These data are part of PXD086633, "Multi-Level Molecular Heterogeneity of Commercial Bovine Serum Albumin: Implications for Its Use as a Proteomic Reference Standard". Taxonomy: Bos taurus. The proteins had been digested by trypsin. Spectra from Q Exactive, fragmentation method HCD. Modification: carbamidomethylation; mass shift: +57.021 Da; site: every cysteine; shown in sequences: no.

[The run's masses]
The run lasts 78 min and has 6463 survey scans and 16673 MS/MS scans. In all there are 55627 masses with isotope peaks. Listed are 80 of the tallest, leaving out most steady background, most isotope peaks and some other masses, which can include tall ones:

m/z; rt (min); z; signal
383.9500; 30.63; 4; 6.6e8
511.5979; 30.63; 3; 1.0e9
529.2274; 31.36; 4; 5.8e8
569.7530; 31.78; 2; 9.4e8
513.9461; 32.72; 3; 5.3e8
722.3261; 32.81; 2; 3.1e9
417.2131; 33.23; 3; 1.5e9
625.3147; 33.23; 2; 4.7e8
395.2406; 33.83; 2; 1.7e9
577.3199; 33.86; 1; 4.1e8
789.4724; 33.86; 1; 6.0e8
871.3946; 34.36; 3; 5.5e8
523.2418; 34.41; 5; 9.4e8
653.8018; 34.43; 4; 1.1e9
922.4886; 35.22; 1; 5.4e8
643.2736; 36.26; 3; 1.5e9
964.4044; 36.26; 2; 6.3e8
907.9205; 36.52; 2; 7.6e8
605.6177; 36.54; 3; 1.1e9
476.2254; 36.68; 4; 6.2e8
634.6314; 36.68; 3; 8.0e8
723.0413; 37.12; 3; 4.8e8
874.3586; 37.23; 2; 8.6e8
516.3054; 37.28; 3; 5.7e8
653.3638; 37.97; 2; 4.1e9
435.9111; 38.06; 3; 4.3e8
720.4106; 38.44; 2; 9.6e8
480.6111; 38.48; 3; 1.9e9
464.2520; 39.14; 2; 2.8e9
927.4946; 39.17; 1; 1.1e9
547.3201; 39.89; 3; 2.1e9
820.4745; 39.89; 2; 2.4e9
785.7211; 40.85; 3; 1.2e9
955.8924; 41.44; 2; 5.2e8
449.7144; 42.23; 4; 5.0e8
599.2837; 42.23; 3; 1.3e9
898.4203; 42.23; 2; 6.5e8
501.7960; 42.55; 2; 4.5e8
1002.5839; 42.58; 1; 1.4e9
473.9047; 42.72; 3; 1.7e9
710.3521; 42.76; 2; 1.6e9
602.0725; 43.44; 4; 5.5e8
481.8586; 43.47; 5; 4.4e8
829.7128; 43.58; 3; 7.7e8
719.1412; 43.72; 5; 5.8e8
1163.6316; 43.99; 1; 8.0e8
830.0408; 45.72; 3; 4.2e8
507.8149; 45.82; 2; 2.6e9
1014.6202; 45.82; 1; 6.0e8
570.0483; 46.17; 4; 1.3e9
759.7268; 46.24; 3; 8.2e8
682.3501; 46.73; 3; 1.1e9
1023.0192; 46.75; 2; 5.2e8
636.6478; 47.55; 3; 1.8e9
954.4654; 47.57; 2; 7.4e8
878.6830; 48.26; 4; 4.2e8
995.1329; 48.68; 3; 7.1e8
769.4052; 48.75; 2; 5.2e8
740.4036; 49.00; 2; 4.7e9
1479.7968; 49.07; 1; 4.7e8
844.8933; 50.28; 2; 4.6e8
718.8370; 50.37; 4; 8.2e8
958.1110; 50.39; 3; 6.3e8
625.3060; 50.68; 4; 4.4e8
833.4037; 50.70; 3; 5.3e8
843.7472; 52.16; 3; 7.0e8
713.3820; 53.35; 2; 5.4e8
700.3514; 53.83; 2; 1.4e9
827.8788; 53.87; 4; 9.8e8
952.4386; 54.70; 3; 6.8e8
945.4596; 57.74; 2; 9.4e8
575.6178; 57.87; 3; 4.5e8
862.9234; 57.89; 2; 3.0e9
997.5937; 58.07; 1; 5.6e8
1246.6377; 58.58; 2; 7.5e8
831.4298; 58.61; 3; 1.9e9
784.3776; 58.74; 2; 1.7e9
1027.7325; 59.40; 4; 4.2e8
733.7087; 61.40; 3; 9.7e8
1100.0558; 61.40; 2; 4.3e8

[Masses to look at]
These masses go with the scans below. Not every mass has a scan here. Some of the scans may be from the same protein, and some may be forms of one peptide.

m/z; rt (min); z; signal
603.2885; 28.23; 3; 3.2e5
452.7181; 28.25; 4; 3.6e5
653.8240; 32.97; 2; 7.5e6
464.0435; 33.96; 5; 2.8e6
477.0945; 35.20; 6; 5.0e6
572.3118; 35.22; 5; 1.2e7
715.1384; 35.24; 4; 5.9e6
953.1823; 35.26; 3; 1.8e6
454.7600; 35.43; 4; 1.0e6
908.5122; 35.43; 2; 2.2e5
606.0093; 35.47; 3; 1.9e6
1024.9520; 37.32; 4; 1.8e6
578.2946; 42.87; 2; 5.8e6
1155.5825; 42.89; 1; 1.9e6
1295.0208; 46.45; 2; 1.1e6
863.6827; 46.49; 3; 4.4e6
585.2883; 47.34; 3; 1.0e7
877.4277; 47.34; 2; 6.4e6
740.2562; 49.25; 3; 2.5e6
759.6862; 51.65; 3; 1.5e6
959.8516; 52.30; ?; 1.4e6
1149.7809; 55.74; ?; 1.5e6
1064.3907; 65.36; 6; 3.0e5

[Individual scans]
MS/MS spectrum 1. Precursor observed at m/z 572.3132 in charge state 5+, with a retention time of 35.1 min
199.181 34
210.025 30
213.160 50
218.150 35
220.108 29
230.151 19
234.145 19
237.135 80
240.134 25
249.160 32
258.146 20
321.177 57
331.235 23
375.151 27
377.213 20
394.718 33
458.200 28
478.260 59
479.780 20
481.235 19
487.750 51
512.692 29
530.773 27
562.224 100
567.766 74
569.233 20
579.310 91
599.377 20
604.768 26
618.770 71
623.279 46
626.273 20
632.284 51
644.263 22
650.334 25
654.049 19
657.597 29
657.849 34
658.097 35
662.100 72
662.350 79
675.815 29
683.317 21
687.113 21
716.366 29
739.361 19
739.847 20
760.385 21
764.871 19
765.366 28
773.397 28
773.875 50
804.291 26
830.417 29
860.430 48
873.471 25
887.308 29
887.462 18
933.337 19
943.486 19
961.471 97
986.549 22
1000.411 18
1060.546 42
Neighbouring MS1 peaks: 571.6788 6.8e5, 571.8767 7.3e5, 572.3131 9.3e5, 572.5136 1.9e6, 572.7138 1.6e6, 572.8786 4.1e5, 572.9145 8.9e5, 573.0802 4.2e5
Top candidate: LVTTKGDKELLIDNEKVTSGHTTTTR, 0.90
Protein: Fibrinogen alpha chain (FGA, P02672)
Interpreted peaks: y9 at 961.471; y5 at 579.310; y4 at 478.260; b2 at 213.160; y14^2 at 773.875; y8 at 860.430; y10 at 1060.546; y6 at 716.366; y15^2 at 830.417; y14-NH3^2 at 765.366; y7 at 773.397; y10^2 at 530.773; y12-H2O^2 at 650.334; y3 at 377.213; y9^2 at 481.235; y17^2 at 943.486; y14-H2O^2 at 764.871

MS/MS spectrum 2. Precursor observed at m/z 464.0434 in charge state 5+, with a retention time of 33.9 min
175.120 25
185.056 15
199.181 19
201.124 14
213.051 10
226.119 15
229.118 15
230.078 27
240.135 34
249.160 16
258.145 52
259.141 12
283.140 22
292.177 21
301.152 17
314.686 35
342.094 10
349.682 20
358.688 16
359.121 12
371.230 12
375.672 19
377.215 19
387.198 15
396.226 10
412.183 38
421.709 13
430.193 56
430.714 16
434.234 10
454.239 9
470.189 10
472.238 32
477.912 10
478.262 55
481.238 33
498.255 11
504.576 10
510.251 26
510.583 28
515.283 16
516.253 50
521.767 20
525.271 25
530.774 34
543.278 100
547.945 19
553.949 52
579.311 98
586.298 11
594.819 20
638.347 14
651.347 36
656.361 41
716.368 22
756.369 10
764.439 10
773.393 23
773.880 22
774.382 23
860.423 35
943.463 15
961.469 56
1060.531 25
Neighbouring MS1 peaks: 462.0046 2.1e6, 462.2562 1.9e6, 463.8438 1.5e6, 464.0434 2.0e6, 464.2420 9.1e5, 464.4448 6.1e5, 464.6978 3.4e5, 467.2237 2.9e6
Top candidate: GDKELLIDNEKVTSGHTTTTR as its M+1 isotope, 0.95
Protein: Fibrinogen alpha chain (FGA, P02672)
Interpreted peaks: b5 at 543.278; y5 at 579.311; y9 at 961.469; b4 at 430.193; y4 at 478.262; internal KE at 258.145; y15^3 at 553.949; y14^3 at 516.253; b6 at 656.361; b4-H2O at 412.183; y8 at 860.423; internal KE-H2O at 240.135; y10^2 at 530.774; y9^2 at 481.238; y9-H2O^2 at 472.238; internal DN at 230.078; b5-H2O at 525.271; y1 at 175.120; y10 at 1060.531; y14^2 13C at 774.382; y7 at 773.393; y14^2 at 773.880; y6 at 716.368; b3-H2O at 283.140; y11^2 at 594.819; y6-H2O^2 at 349.682; y10-H2O^2 at 521.767; y3 at 377.215; b3 at 301.152; a5 at 515.283; y6^2 at 358.688; y8^2 at 430.714; y9-H2O at 943.463; internal ID at 229.118; y7^2 at 387.198; b6-H2O at 638.347; internal VT at 201.124; y8-H2O^2 at 421.709; internal DNE at 359.121; y2-NH3 at 259.141; internal KEL at 371.230; y13^3 at 477.912; y7-NH3 at 756.369

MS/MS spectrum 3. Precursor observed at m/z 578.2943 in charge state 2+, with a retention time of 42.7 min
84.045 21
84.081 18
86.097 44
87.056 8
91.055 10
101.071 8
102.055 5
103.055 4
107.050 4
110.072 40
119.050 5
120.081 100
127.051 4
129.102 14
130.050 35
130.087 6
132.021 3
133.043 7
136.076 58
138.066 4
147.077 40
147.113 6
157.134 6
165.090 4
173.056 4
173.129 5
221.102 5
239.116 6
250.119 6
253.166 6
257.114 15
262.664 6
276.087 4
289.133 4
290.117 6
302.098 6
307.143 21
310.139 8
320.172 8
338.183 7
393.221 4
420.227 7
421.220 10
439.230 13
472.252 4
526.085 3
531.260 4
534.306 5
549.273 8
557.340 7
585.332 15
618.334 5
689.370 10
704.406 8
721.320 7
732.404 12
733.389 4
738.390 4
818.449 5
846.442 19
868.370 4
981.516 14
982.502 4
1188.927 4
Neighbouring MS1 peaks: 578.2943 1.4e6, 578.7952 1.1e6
Top candidate: LRDSLFNYQ, 0.98
Protein: Fibrinogen alpha chain (FGA, P02672)
Interpreted peaks: F immonium at 120.081; Y immonium at 136.076; L/I immonium at 86.097; y1 at 147.077; y1-NH3 at 130.050; Q-NH3 immonium at 84.045; b7 at 846.442; b5 at 585.332; b6 at 732.404; a6 at 704.406; N immonium at 87.056; y2 at 310.139; Q immonium at 101.071; a5 at 557.340; b2-NH3 at 253.166; a7 at 818.449; b4 at 472.252; y7-H2O at 868.370

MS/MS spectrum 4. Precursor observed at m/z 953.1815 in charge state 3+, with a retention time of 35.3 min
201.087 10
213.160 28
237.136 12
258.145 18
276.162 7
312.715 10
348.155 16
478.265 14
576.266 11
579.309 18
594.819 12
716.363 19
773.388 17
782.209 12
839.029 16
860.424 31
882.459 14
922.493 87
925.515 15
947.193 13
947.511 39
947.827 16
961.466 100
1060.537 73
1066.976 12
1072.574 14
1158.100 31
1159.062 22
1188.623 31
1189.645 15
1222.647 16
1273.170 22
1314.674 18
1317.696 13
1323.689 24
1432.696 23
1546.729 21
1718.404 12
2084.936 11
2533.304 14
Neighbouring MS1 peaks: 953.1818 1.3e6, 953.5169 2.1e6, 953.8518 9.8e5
Same neutral mass as scan 1, at another charge and at about the same time. Recurring here: scan 1's b2, y4, y5, y6, y7, y8, y9 and y10.
Top candidate: LVTTKGDKELLIDNEKVTSGHTTTTR, 0.99
Protein: Fibrinogen alpha chain (FGA, P02672)
Interpreted peaks: y9 at 961.466; y10 at 1060.537; parent-NH3^3 at 947.511; y8 at 860.424; y11 at 1188.623; y21^2 at 1158.100; b2 at 213.160; y14 at 1546.729; y6 at 716.363; y24-NH3^2 at 1314.674; internal KE at 258.145; y5 at 579.309; y7 at 773.388; y24^3 at 882.459; y4 at 478.265; parent-H2O^3 at 947.193; y12 at 1317.696; y11^2 at 594.819; y2 at 276.162

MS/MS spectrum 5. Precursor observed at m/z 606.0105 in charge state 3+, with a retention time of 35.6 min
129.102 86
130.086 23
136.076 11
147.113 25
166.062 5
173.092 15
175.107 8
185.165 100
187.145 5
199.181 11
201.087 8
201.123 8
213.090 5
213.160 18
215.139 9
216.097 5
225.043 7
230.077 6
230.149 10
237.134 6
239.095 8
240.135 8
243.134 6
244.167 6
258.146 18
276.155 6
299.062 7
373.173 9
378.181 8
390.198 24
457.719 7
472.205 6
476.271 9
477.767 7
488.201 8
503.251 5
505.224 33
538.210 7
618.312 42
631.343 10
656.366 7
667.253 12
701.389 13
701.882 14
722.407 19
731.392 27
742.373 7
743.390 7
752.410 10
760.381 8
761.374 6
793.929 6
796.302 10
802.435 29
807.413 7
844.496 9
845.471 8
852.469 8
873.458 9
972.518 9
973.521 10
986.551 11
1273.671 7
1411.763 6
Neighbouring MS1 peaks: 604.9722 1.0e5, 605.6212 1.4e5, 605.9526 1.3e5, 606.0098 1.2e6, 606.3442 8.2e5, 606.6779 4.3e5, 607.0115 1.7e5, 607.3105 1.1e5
Compared with scan 4, this peptide measures about 1041.51 Da lighter. Recurring here: that scan's b2. Moved by the same mass: scan 4's y11 to 147.113 (y1 here), y14 to 505.224 (y4 here).
Top candidate: LVTTKGDKELLIDNEK, 0.99
Protein: Fibrinogen alpha chain (FGA, P02672)
Interpreted peaks: a2 at 185.165; y1-H2O at 129.102; y5 at 618.312; y4 at 505.224; y14^2 at 802.435; y6 at 731.392; y1 at 147.113; y3 at 390.198; y1-NH3 at 130.086; y2-H2O at 258.146; b2 at 213.160; y12^2 at 701.389; y8 at 973.521; internal TK at 230.149; internal EL-CO at 215.139; y3-NH3 at 373.173; b9 at 972.518; y4-NH3 at 488.201; internal VT at 201.123; b9-H2O^2 at 477.767; y13-NH3^2 at 743.390; y11 at 1273.671; y14-NH3^2 at 793.929; internal EL at 243.134; y2 at 276.155; internal IDNE at 472.205; internal DN at 230.077
Further peaks fit a co-eluting peptide: LAKEYEATLEECCAK, charge 3, m/z 605.62; its peaks: y3 at 378.181; y4 at 538.210; y5 at 667.253; y6 at 796.302

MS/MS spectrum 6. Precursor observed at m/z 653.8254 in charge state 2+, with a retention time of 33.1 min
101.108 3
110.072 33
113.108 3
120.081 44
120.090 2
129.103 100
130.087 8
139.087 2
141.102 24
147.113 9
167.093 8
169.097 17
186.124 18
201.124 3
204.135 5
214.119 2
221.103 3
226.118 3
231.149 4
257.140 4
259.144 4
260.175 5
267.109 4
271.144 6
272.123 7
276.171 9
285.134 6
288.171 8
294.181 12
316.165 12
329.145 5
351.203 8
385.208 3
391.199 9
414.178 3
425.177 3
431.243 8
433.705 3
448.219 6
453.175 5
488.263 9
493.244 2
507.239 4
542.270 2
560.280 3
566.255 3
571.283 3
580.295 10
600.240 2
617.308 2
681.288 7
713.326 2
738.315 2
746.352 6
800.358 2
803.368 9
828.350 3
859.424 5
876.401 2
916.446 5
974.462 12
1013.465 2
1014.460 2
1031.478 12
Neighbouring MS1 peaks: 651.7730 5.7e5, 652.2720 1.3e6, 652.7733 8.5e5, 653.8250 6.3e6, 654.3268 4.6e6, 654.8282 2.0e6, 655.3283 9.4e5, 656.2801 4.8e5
Top candidate: KATVCQDLESR, 0.50
Protein: Chromosome 17 C22orf31 homolog (C17H22orf31, A6QPY1), if the peptide is right
Interpreted peaks: y3 at 391.199; b7 at 803.368; b8 at 916.446; a1 at 101.108; b5 at 560.280; b5-H2O at 542.270

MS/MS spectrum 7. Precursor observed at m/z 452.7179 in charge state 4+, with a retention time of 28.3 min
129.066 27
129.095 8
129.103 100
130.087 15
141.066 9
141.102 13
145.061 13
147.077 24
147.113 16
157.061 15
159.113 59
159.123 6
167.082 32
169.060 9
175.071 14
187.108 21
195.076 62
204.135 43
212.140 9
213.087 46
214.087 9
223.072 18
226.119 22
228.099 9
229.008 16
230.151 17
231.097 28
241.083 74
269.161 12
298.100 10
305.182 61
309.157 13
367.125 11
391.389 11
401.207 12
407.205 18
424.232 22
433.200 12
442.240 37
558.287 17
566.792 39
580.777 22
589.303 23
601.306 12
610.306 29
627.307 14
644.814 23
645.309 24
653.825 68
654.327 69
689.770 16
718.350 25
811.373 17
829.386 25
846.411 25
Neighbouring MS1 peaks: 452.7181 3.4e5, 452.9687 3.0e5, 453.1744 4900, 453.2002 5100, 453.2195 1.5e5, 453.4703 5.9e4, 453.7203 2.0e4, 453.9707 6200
Top candidate: EEGSVSSGTKQEFHTGK, 0.99
Protein: Fibrinogen alpha chain (FGA, P02672)
Interpreted peaks: y1-H2O at 129.103; b2-H2O at 241.083; y12^2 13C at 654.327; y12^2 at 653.825; y3 at 305.182; y2 at 204.135; y10^2 at 566.792; y4 at 442.240; y11^2 at 610.306; a2 at 231.097; y7 at 846.411; y7-NH3 at 829.386; y6 at 718.350; internal SS-CO at 147.077; y12-NH3^2 at 645.309; y12-H2O^2 at 644.814; y5 at 589.303; y4-H2O at 424.232; y2-NH3 at 187.108; y11^3 at 407.205; internal TK at 230.151; y1 at 147.113; y1-NH3 at 130.087; internal SS-H2O at 157.061; internal SS at 175.071; internal GS at 145.061; y11-H2O^2 at 601.306; b3-H2O at 298.100; internal TK-H2O at 212.140

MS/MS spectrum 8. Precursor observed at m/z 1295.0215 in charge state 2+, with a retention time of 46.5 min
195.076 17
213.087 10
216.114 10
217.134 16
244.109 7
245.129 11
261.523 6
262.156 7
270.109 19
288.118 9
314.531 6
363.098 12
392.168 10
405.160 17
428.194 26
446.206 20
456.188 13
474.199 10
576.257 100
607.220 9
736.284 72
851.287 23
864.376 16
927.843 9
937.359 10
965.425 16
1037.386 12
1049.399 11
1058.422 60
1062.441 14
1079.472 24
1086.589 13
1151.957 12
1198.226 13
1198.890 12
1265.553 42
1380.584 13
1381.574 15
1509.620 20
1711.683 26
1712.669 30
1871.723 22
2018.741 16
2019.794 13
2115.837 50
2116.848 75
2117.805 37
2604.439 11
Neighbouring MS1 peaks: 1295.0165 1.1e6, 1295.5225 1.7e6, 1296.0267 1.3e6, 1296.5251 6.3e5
Top candidate: ETGWPFCSDEDWNTKCPSGCR, 0.99
Protein: Fibrinogen alpha chain (FGA, P02672)
Interpreted peaks: y5 at 576.257; y17 13C at 2116.848; y6 at 736.284; y17^2 at 1058.422; y17 at 2115.837; y10 at 1265.553; y14 at 1711.683; y9 at 1079.472; y15 at 1871.723; a4 at 446.206; y12 at 1509.620; b3-H2O at 270.109; internal PFC at 405.160; y8 at 965.425; internal PF-CO at 217.134; y7 at 864.376; y9-NH3 at 1062.441; y11 at 1380.584; b4-H2O at 456.188; internal CSD at 363.098; internal PF at 245.129; y17-H2O^2 at 1049.399; internal GW-CO at 216.114; b4 at 474.199; y3 at 392.168; b2-H2O at 213.087; internal PFCSD at 607.220; b3 at 288.118; y15-NH3^2 at 927.843; internal GW at 244.109

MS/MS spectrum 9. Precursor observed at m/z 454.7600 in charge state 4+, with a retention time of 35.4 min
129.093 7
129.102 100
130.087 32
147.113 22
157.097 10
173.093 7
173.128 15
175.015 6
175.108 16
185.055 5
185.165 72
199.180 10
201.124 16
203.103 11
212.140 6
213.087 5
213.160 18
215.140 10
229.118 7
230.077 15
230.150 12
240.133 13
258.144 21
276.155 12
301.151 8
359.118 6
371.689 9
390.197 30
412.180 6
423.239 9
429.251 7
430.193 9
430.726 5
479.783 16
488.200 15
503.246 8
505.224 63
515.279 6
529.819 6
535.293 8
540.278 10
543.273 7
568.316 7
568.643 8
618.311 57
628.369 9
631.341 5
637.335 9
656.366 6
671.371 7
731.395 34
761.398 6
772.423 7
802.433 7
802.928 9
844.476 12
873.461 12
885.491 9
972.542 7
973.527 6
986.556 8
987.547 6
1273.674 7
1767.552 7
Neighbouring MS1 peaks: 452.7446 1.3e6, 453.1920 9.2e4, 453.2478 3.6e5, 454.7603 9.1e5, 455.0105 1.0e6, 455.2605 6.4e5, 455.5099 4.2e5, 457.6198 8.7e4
The same neutral mass as scan 5, in a different charge state and at about the same time. The peaks in common include that scan's y2, y3, y4, y5, y6, y8, y11 and y14^2.
Top candidate: LVTTKGDKELLIDNEK, 0.99
Protein: Fibrinogen alpha chain (FGA, P02672)
Interpreted peaks: y1-H2O at 129.102; a2 at 185.165; y4 at 505.224; y5 at 618.311; y6 at 731.395; y1-NH3 at 130.087; y3 at 390.197; y1 at 147.113; y2-H2O at 258.144; b2 at 213.160; internal TT-CO at 175.108; internal VT at 201.124; internal DN at 230.077; internal VT-CO at 173.128; y4-NH3 at 488.200; y2 at 276.155; internal TK at 230.150; y7 at 844.476; internal TT at 203.103; y11^2 at 637.335; internal GDKE at 430.193; y14^2 13C at 802.928; y14^3 at 535.293; y5-NH3^2 at 301.151; y14^2 at 802.433; b9 at 972.542; y11 at 1273.674; internal ID at 229.118; y15^3 at 568.316; y8 at 973.527; internal DNE at 359.118; internal TK-H2O at 212.140

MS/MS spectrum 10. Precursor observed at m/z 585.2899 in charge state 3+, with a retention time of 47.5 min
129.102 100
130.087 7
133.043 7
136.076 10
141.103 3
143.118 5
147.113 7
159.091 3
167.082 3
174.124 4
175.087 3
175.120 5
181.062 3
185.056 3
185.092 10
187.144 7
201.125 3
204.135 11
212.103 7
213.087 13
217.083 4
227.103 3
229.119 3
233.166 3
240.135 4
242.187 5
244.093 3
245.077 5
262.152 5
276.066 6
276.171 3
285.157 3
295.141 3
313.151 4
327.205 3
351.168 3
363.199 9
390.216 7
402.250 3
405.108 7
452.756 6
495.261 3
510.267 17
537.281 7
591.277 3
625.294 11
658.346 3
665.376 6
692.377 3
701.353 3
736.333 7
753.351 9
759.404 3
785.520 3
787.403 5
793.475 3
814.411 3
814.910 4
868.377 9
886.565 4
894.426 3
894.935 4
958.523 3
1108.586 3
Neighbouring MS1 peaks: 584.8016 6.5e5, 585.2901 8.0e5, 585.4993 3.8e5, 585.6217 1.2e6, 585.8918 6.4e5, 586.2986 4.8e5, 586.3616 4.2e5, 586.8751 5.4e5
Top candidate: MKGLIDEVDQDFTSR, 0.99
Protein: Fibrinogen alpha chain (FGA, P02672)
Interpreted peaks: y4 at 510.267; y5 at 625.294; y6 at 753.351; y7 at 868.377; y3 at 363.199; y6-NH3 at 736.333; y1 at 175.120; b7 at 787.403; y2 at 262.152; y5^2 at 313.151; a7 at 759.404

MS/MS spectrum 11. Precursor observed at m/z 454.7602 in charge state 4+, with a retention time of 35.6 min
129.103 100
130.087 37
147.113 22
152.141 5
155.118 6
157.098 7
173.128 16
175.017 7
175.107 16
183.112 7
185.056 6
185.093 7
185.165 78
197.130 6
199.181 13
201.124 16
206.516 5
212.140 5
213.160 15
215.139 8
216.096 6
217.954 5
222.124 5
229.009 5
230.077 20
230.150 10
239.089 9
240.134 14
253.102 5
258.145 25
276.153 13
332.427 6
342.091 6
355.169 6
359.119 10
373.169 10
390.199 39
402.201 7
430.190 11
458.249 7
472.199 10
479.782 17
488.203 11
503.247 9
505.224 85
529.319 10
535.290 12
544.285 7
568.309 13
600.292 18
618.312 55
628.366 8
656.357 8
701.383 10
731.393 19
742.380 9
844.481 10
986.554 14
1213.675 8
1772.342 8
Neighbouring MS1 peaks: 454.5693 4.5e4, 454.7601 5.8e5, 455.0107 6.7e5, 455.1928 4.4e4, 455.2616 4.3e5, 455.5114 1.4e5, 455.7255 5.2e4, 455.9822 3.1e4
Same precursor as scan 9 and at about the same time. Recurring here: scan 9's y2, y3, y4, y5, y6, y7, y14^3 and y15^3.
Top candidate: LVTTKGDKELLIDNEK, 0.99
Protein: Fibrinogen alpha chain (FGA, P02672)
Interpreted peaks: y1-H2O at 129.103; y4 at 505.224; a2 at 185.165; y5 at 618.312; y3 at 390.199; y1-NH3 at 130.087; y2-H2O at 258.145; y1 at 147.113; internal DN at 230.077; y6 at 731.393; y5-H2O at 600.292; internal VT at 201.124; internal VT-CO at 173.128; b2 at 213.160; y15^3 at 568.309; y2 at 276.153; y14^3 at 535.290; internal GDKE at 430.190; y4-NH3 at 488.203; internal TK at 230.150; y3-NH3 at 373.169; y12^2 at 701.383; internal DNE at 359.119; y7 at 844.481; internal VT-H2O at 183.112; internal TKGD at 402.201; internal TK-H2O at 212.140

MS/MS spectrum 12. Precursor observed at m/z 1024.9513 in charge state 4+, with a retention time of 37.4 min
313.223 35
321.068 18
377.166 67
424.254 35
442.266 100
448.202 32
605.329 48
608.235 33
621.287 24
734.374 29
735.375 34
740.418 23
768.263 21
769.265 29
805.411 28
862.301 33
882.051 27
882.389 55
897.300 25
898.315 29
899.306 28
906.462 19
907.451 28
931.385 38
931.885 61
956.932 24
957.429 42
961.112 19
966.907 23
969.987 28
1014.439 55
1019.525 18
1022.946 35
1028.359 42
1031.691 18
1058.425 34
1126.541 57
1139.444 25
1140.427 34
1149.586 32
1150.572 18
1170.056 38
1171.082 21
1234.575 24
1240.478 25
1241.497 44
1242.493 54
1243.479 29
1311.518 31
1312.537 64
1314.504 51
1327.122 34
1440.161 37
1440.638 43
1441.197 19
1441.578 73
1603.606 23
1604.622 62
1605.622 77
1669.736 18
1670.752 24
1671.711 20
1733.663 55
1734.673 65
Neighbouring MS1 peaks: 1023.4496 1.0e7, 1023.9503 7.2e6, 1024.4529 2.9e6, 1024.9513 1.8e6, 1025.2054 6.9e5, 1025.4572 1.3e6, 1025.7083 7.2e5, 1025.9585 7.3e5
Top candidate: VPTDECCPVCPEGQESPTDQETTGVEGPKGDTGPRGPR, 0.60
Protein: Collagen alpha-1(I) chain (COL1A1, P02453), if the peptide is right
Interpreted peaks: y22^2 at 1126.541; y23^2 at 1170.056; y28^2 at 1440.161; b9 at 1058.425; y26^2 at 1327.122; b7 at 862.301; y19^2 at 969.987; y24^2 at 1234.575; y7 at 740.418

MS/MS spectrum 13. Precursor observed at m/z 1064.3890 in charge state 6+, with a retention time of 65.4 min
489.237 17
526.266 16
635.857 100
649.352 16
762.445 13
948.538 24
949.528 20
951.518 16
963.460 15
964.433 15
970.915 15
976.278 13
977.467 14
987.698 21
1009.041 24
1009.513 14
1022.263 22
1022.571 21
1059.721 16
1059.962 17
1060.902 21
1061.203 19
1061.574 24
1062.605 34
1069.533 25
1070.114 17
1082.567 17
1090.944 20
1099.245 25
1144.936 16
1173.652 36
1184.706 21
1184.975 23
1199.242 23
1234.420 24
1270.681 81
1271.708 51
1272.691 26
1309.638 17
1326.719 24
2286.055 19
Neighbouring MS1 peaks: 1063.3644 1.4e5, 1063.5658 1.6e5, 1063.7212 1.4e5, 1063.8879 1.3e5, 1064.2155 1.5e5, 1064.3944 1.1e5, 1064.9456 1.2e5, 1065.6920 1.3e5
Top candidate: no peptide assigned

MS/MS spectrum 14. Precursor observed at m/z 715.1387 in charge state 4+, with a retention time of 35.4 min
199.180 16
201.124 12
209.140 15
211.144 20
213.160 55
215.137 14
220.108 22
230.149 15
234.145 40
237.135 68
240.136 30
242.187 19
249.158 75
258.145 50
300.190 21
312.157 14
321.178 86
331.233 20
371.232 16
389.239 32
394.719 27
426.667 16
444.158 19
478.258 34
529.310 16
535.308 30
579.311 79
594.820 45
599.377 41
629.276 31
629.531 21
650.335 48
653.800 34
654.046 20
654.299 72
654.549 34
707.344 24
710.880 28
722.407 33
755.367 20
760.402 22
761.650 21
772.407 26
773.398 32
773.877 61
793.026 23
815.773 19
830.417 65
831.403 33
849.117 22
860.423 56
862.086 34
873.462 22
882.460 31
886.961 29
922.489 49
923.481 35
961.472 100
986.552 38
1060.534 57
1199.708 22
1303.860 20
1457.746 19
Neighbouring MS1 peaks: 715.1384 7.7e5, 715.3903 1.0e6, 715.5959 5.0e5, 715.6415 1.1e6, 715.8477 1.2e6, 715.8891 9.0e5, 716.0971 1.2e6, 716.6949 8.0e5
The same neutral mass as scan 4, at another charge and at about the same time. Recurring here: scan 4's y4, y5, y7, y8, y9, y10, y11^2 and y24^3.
Top candidate: LVTTKGDKELLIDNEKVTSGHTTTTR, 0.90
Protein: Fibrinogen alpha chain (FGA, P02672)
Interpreted peaks: y9 at 961.472; y5 at 579.311; y15^2 at 830.417; y14^2 at 773.877; y10 at 1060.534; y8 at 860.423; b2 at 213.160; y12-H2O^2 at 650.335; y11^2 at 594.820; y4 at 478.258; y7 at 773.398; y24^3 at 882.460; y16^2 at 886.961; parent-NH3^4 at 710.880; y21^3 at 772.407; internal KEL at 371.232

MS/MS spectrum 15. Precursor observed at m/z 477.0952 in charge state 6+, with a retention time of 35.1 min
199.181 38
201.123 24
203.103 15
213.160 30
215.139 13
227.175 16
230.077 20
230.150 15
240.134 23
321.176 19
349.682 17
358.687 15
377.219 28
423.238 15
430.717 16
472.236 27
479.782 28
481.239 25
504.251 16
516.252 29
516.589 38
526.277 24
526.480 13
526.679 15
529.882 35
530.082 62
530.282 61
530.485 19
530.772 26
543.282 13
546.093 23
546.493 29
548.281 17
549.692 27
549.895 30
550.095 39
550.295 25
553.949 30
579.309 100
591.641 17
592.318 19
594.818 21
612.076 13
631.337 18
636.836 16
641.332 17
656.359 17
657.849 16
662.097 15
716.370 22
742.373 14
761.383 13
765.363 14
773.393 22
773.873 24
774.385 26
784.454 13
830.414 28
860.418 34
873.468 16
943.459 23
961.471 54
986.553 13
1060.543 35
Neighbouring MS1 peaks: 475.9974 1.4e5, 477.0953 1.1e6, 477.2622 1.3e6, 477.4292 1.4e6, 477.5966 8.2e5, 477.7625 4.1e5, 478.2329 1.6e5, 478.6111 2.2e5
Same neutral mass as scan 14, at another charge and at about the same time. The peaks in common include scan 14's y5, y7, y8, y9, y10, y11^2, y14^2 and y15^2.
Top candidate: LVTTKGDKELLIDNEKVTSGHTTTTR, 0.90
Protein: Fibrinogen alpha chain (FGA, P02672)
Interpreted peaks: y5 at 579.309; y9 at 961.471; y14^3 13C at 516.589; internal LL-CO at 199.181; y10 at 1060.543; y8 at 860.418; y15^3 at 553.949; b2 at 213.160; y14^3 at 516.252; y3 at 377.219; y15^2 at 830.414; y9-H2O^2 at 472.236; y10^2 at 530.772; y9^2 at 481.239; internal VT at 201.123; y14^2 at 773.873; y9-H2O at 943.459; y7 at 773.393; y6 at 716.370; y11^2 at 594.818; internal DN at 230.077; y16^3 at 591.641; y6-H2O^2 at 349.682; internal LL at 227.175; y8^2 at 430.717; internal TT at 203.103; y6^2 at 358.687; internal TK at 230.150; y14-NH3^2 at 765.363

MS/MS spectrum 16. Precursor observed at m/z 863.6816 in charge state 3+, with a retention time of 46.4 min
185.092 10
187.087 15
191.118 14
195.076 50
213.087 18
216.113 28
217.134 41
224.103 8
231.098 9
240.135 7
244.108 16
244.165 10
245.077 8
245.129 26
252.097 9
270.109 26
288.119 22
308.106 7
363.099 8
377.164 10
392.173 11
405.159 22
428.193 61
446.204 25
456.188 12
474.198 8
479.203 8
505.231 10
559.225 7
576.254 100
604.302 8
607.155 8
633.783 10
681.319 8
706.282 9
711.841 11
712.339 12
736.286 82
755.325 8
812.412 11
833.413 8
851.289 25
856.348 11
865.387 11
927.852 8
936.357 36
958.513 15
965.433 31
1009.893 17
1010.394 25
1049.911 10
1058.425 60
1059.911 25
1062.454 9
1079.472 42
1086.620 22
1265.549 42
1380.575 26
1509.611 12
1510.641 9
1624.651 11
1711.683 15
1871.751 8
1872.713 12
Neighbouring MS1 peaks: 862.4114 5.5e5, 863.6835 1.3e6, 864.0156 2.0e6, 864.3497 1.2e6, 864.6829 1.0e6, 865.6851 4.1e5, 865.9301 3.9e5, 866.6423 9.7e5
The same neutral mass as scan 8, in a different charge state and at about the same time. Recurring here: that scan's y6, y8, y9, y10, y11, y12, y14 and y17^2.
Top candidate: ETGWPFCSDEDWNTKCPSGCR, 0.99
Protein: Fibrinogen alpha chain (FGA, P02672)
Interpreted peaks: y5 at 576.254; y6 at 736.286; y17^2 at 1058.425; y10 at 1265.549; y9 at 1079.472; internal PF-CO at 217.134; y15^2 at 936.357; y8 at 965.433; internal GW-CO at 216.113; y11 at 1380.575; b3-H2O at 270.109; internal PF at 245.129; y16^2 13C at 1010.394; a4 at 446.204; b3 at 288.119; internal PFC at 405.159; b2-H2O at 213.087; y16^2 at 1009.893; internal GW at 244.108; y14 at 1711.683; y12 at 1509.611; b4-H2O at 456.188; y3 at 392.173; y14^2 at 856.348; y13 at 1624.651; y17-NH3^2 at 1049.911; internal PS at 185.092; b2 at 231.098; y9-NH3 at 1062.454; internal DE at 245.077; y4 at 479.203; internal CSD at 363.099; b4 at 474.198; y15-NH3^2 at 927.852; internal FC at 308.106; y5-NH3 at 559.225

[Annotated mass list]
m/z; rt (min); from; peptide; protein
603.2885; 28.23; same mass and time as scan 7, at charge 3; EEGSVSSGTKQEFHTGK; FGA
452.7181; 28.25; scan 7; EEGSVSSGTKQEFHTGK; FGA
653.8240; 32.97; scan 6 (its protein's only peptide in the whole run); KATVCQDLESR (uncertain); C17H22orf31, if the peptide is right (rests on one peptide)
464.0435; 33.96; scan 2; GDKELLIDNEKVTSGHTTTTR as its M+1 isotope; FGA
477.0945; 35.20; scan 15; LVTTKGDKELLIDNEKVTSGHTTTTR; FGA
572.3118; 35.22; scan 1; LVTTKGDKELLIDNEKVTSGHTTTTR; FGA
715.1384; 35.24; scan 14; LVTTKGDKELLIDNEKVTSGHTTTTR; FGA
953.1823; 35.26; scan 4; LVTTKGDKELLIDNEKVTSGHTTTTR; FGA
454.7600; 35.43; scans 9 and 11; LVTTKGDKELLIDNEK; FGA
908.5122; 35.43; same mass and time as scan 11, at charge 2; LVTTKGDKELLIDNEK; FGA
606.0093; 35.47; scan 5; LVTTKGDKELLIDNEK; FGA
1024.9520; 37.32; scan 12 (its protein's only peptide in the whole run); VPTDECCPVCPEGQESPTDQETTGVEGPKGDTGPRGPR (uncertain); COL1A1, if the peptide is right (rests on one peptide)
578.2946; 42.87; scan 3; LRDSLFNYQ; FGA
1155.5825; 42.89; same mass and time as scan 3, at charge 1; LRDSLFNYQ; FGA
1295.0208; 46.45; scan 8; ETGWPFCSDEDWNTKCPSGCR; FGA
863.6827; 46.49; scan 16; ETGWPFCSDEDWNTKCPSGCR; FGA
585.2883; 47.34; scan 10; MKGLIDEVDQDFTSR; FGA
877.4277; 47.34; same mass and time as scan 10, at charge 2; MKGLIDEVDQDFTSR; FGA
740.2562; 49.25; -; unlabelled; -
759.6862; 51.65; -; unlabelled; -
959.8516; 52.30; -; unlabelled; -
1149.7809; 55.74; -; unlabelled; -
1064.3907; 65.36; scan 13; unlabelled; -

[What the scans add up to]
- Scans 1, 2, 3, 4, 5, 7, 8, 9, 10, 11, 14, 15 and 16: 7 peptides of Fibrinogen alpha chain (FGA, P02672). These scans cover residues 52-87, 91-99 and 410-452 of its 615 residues.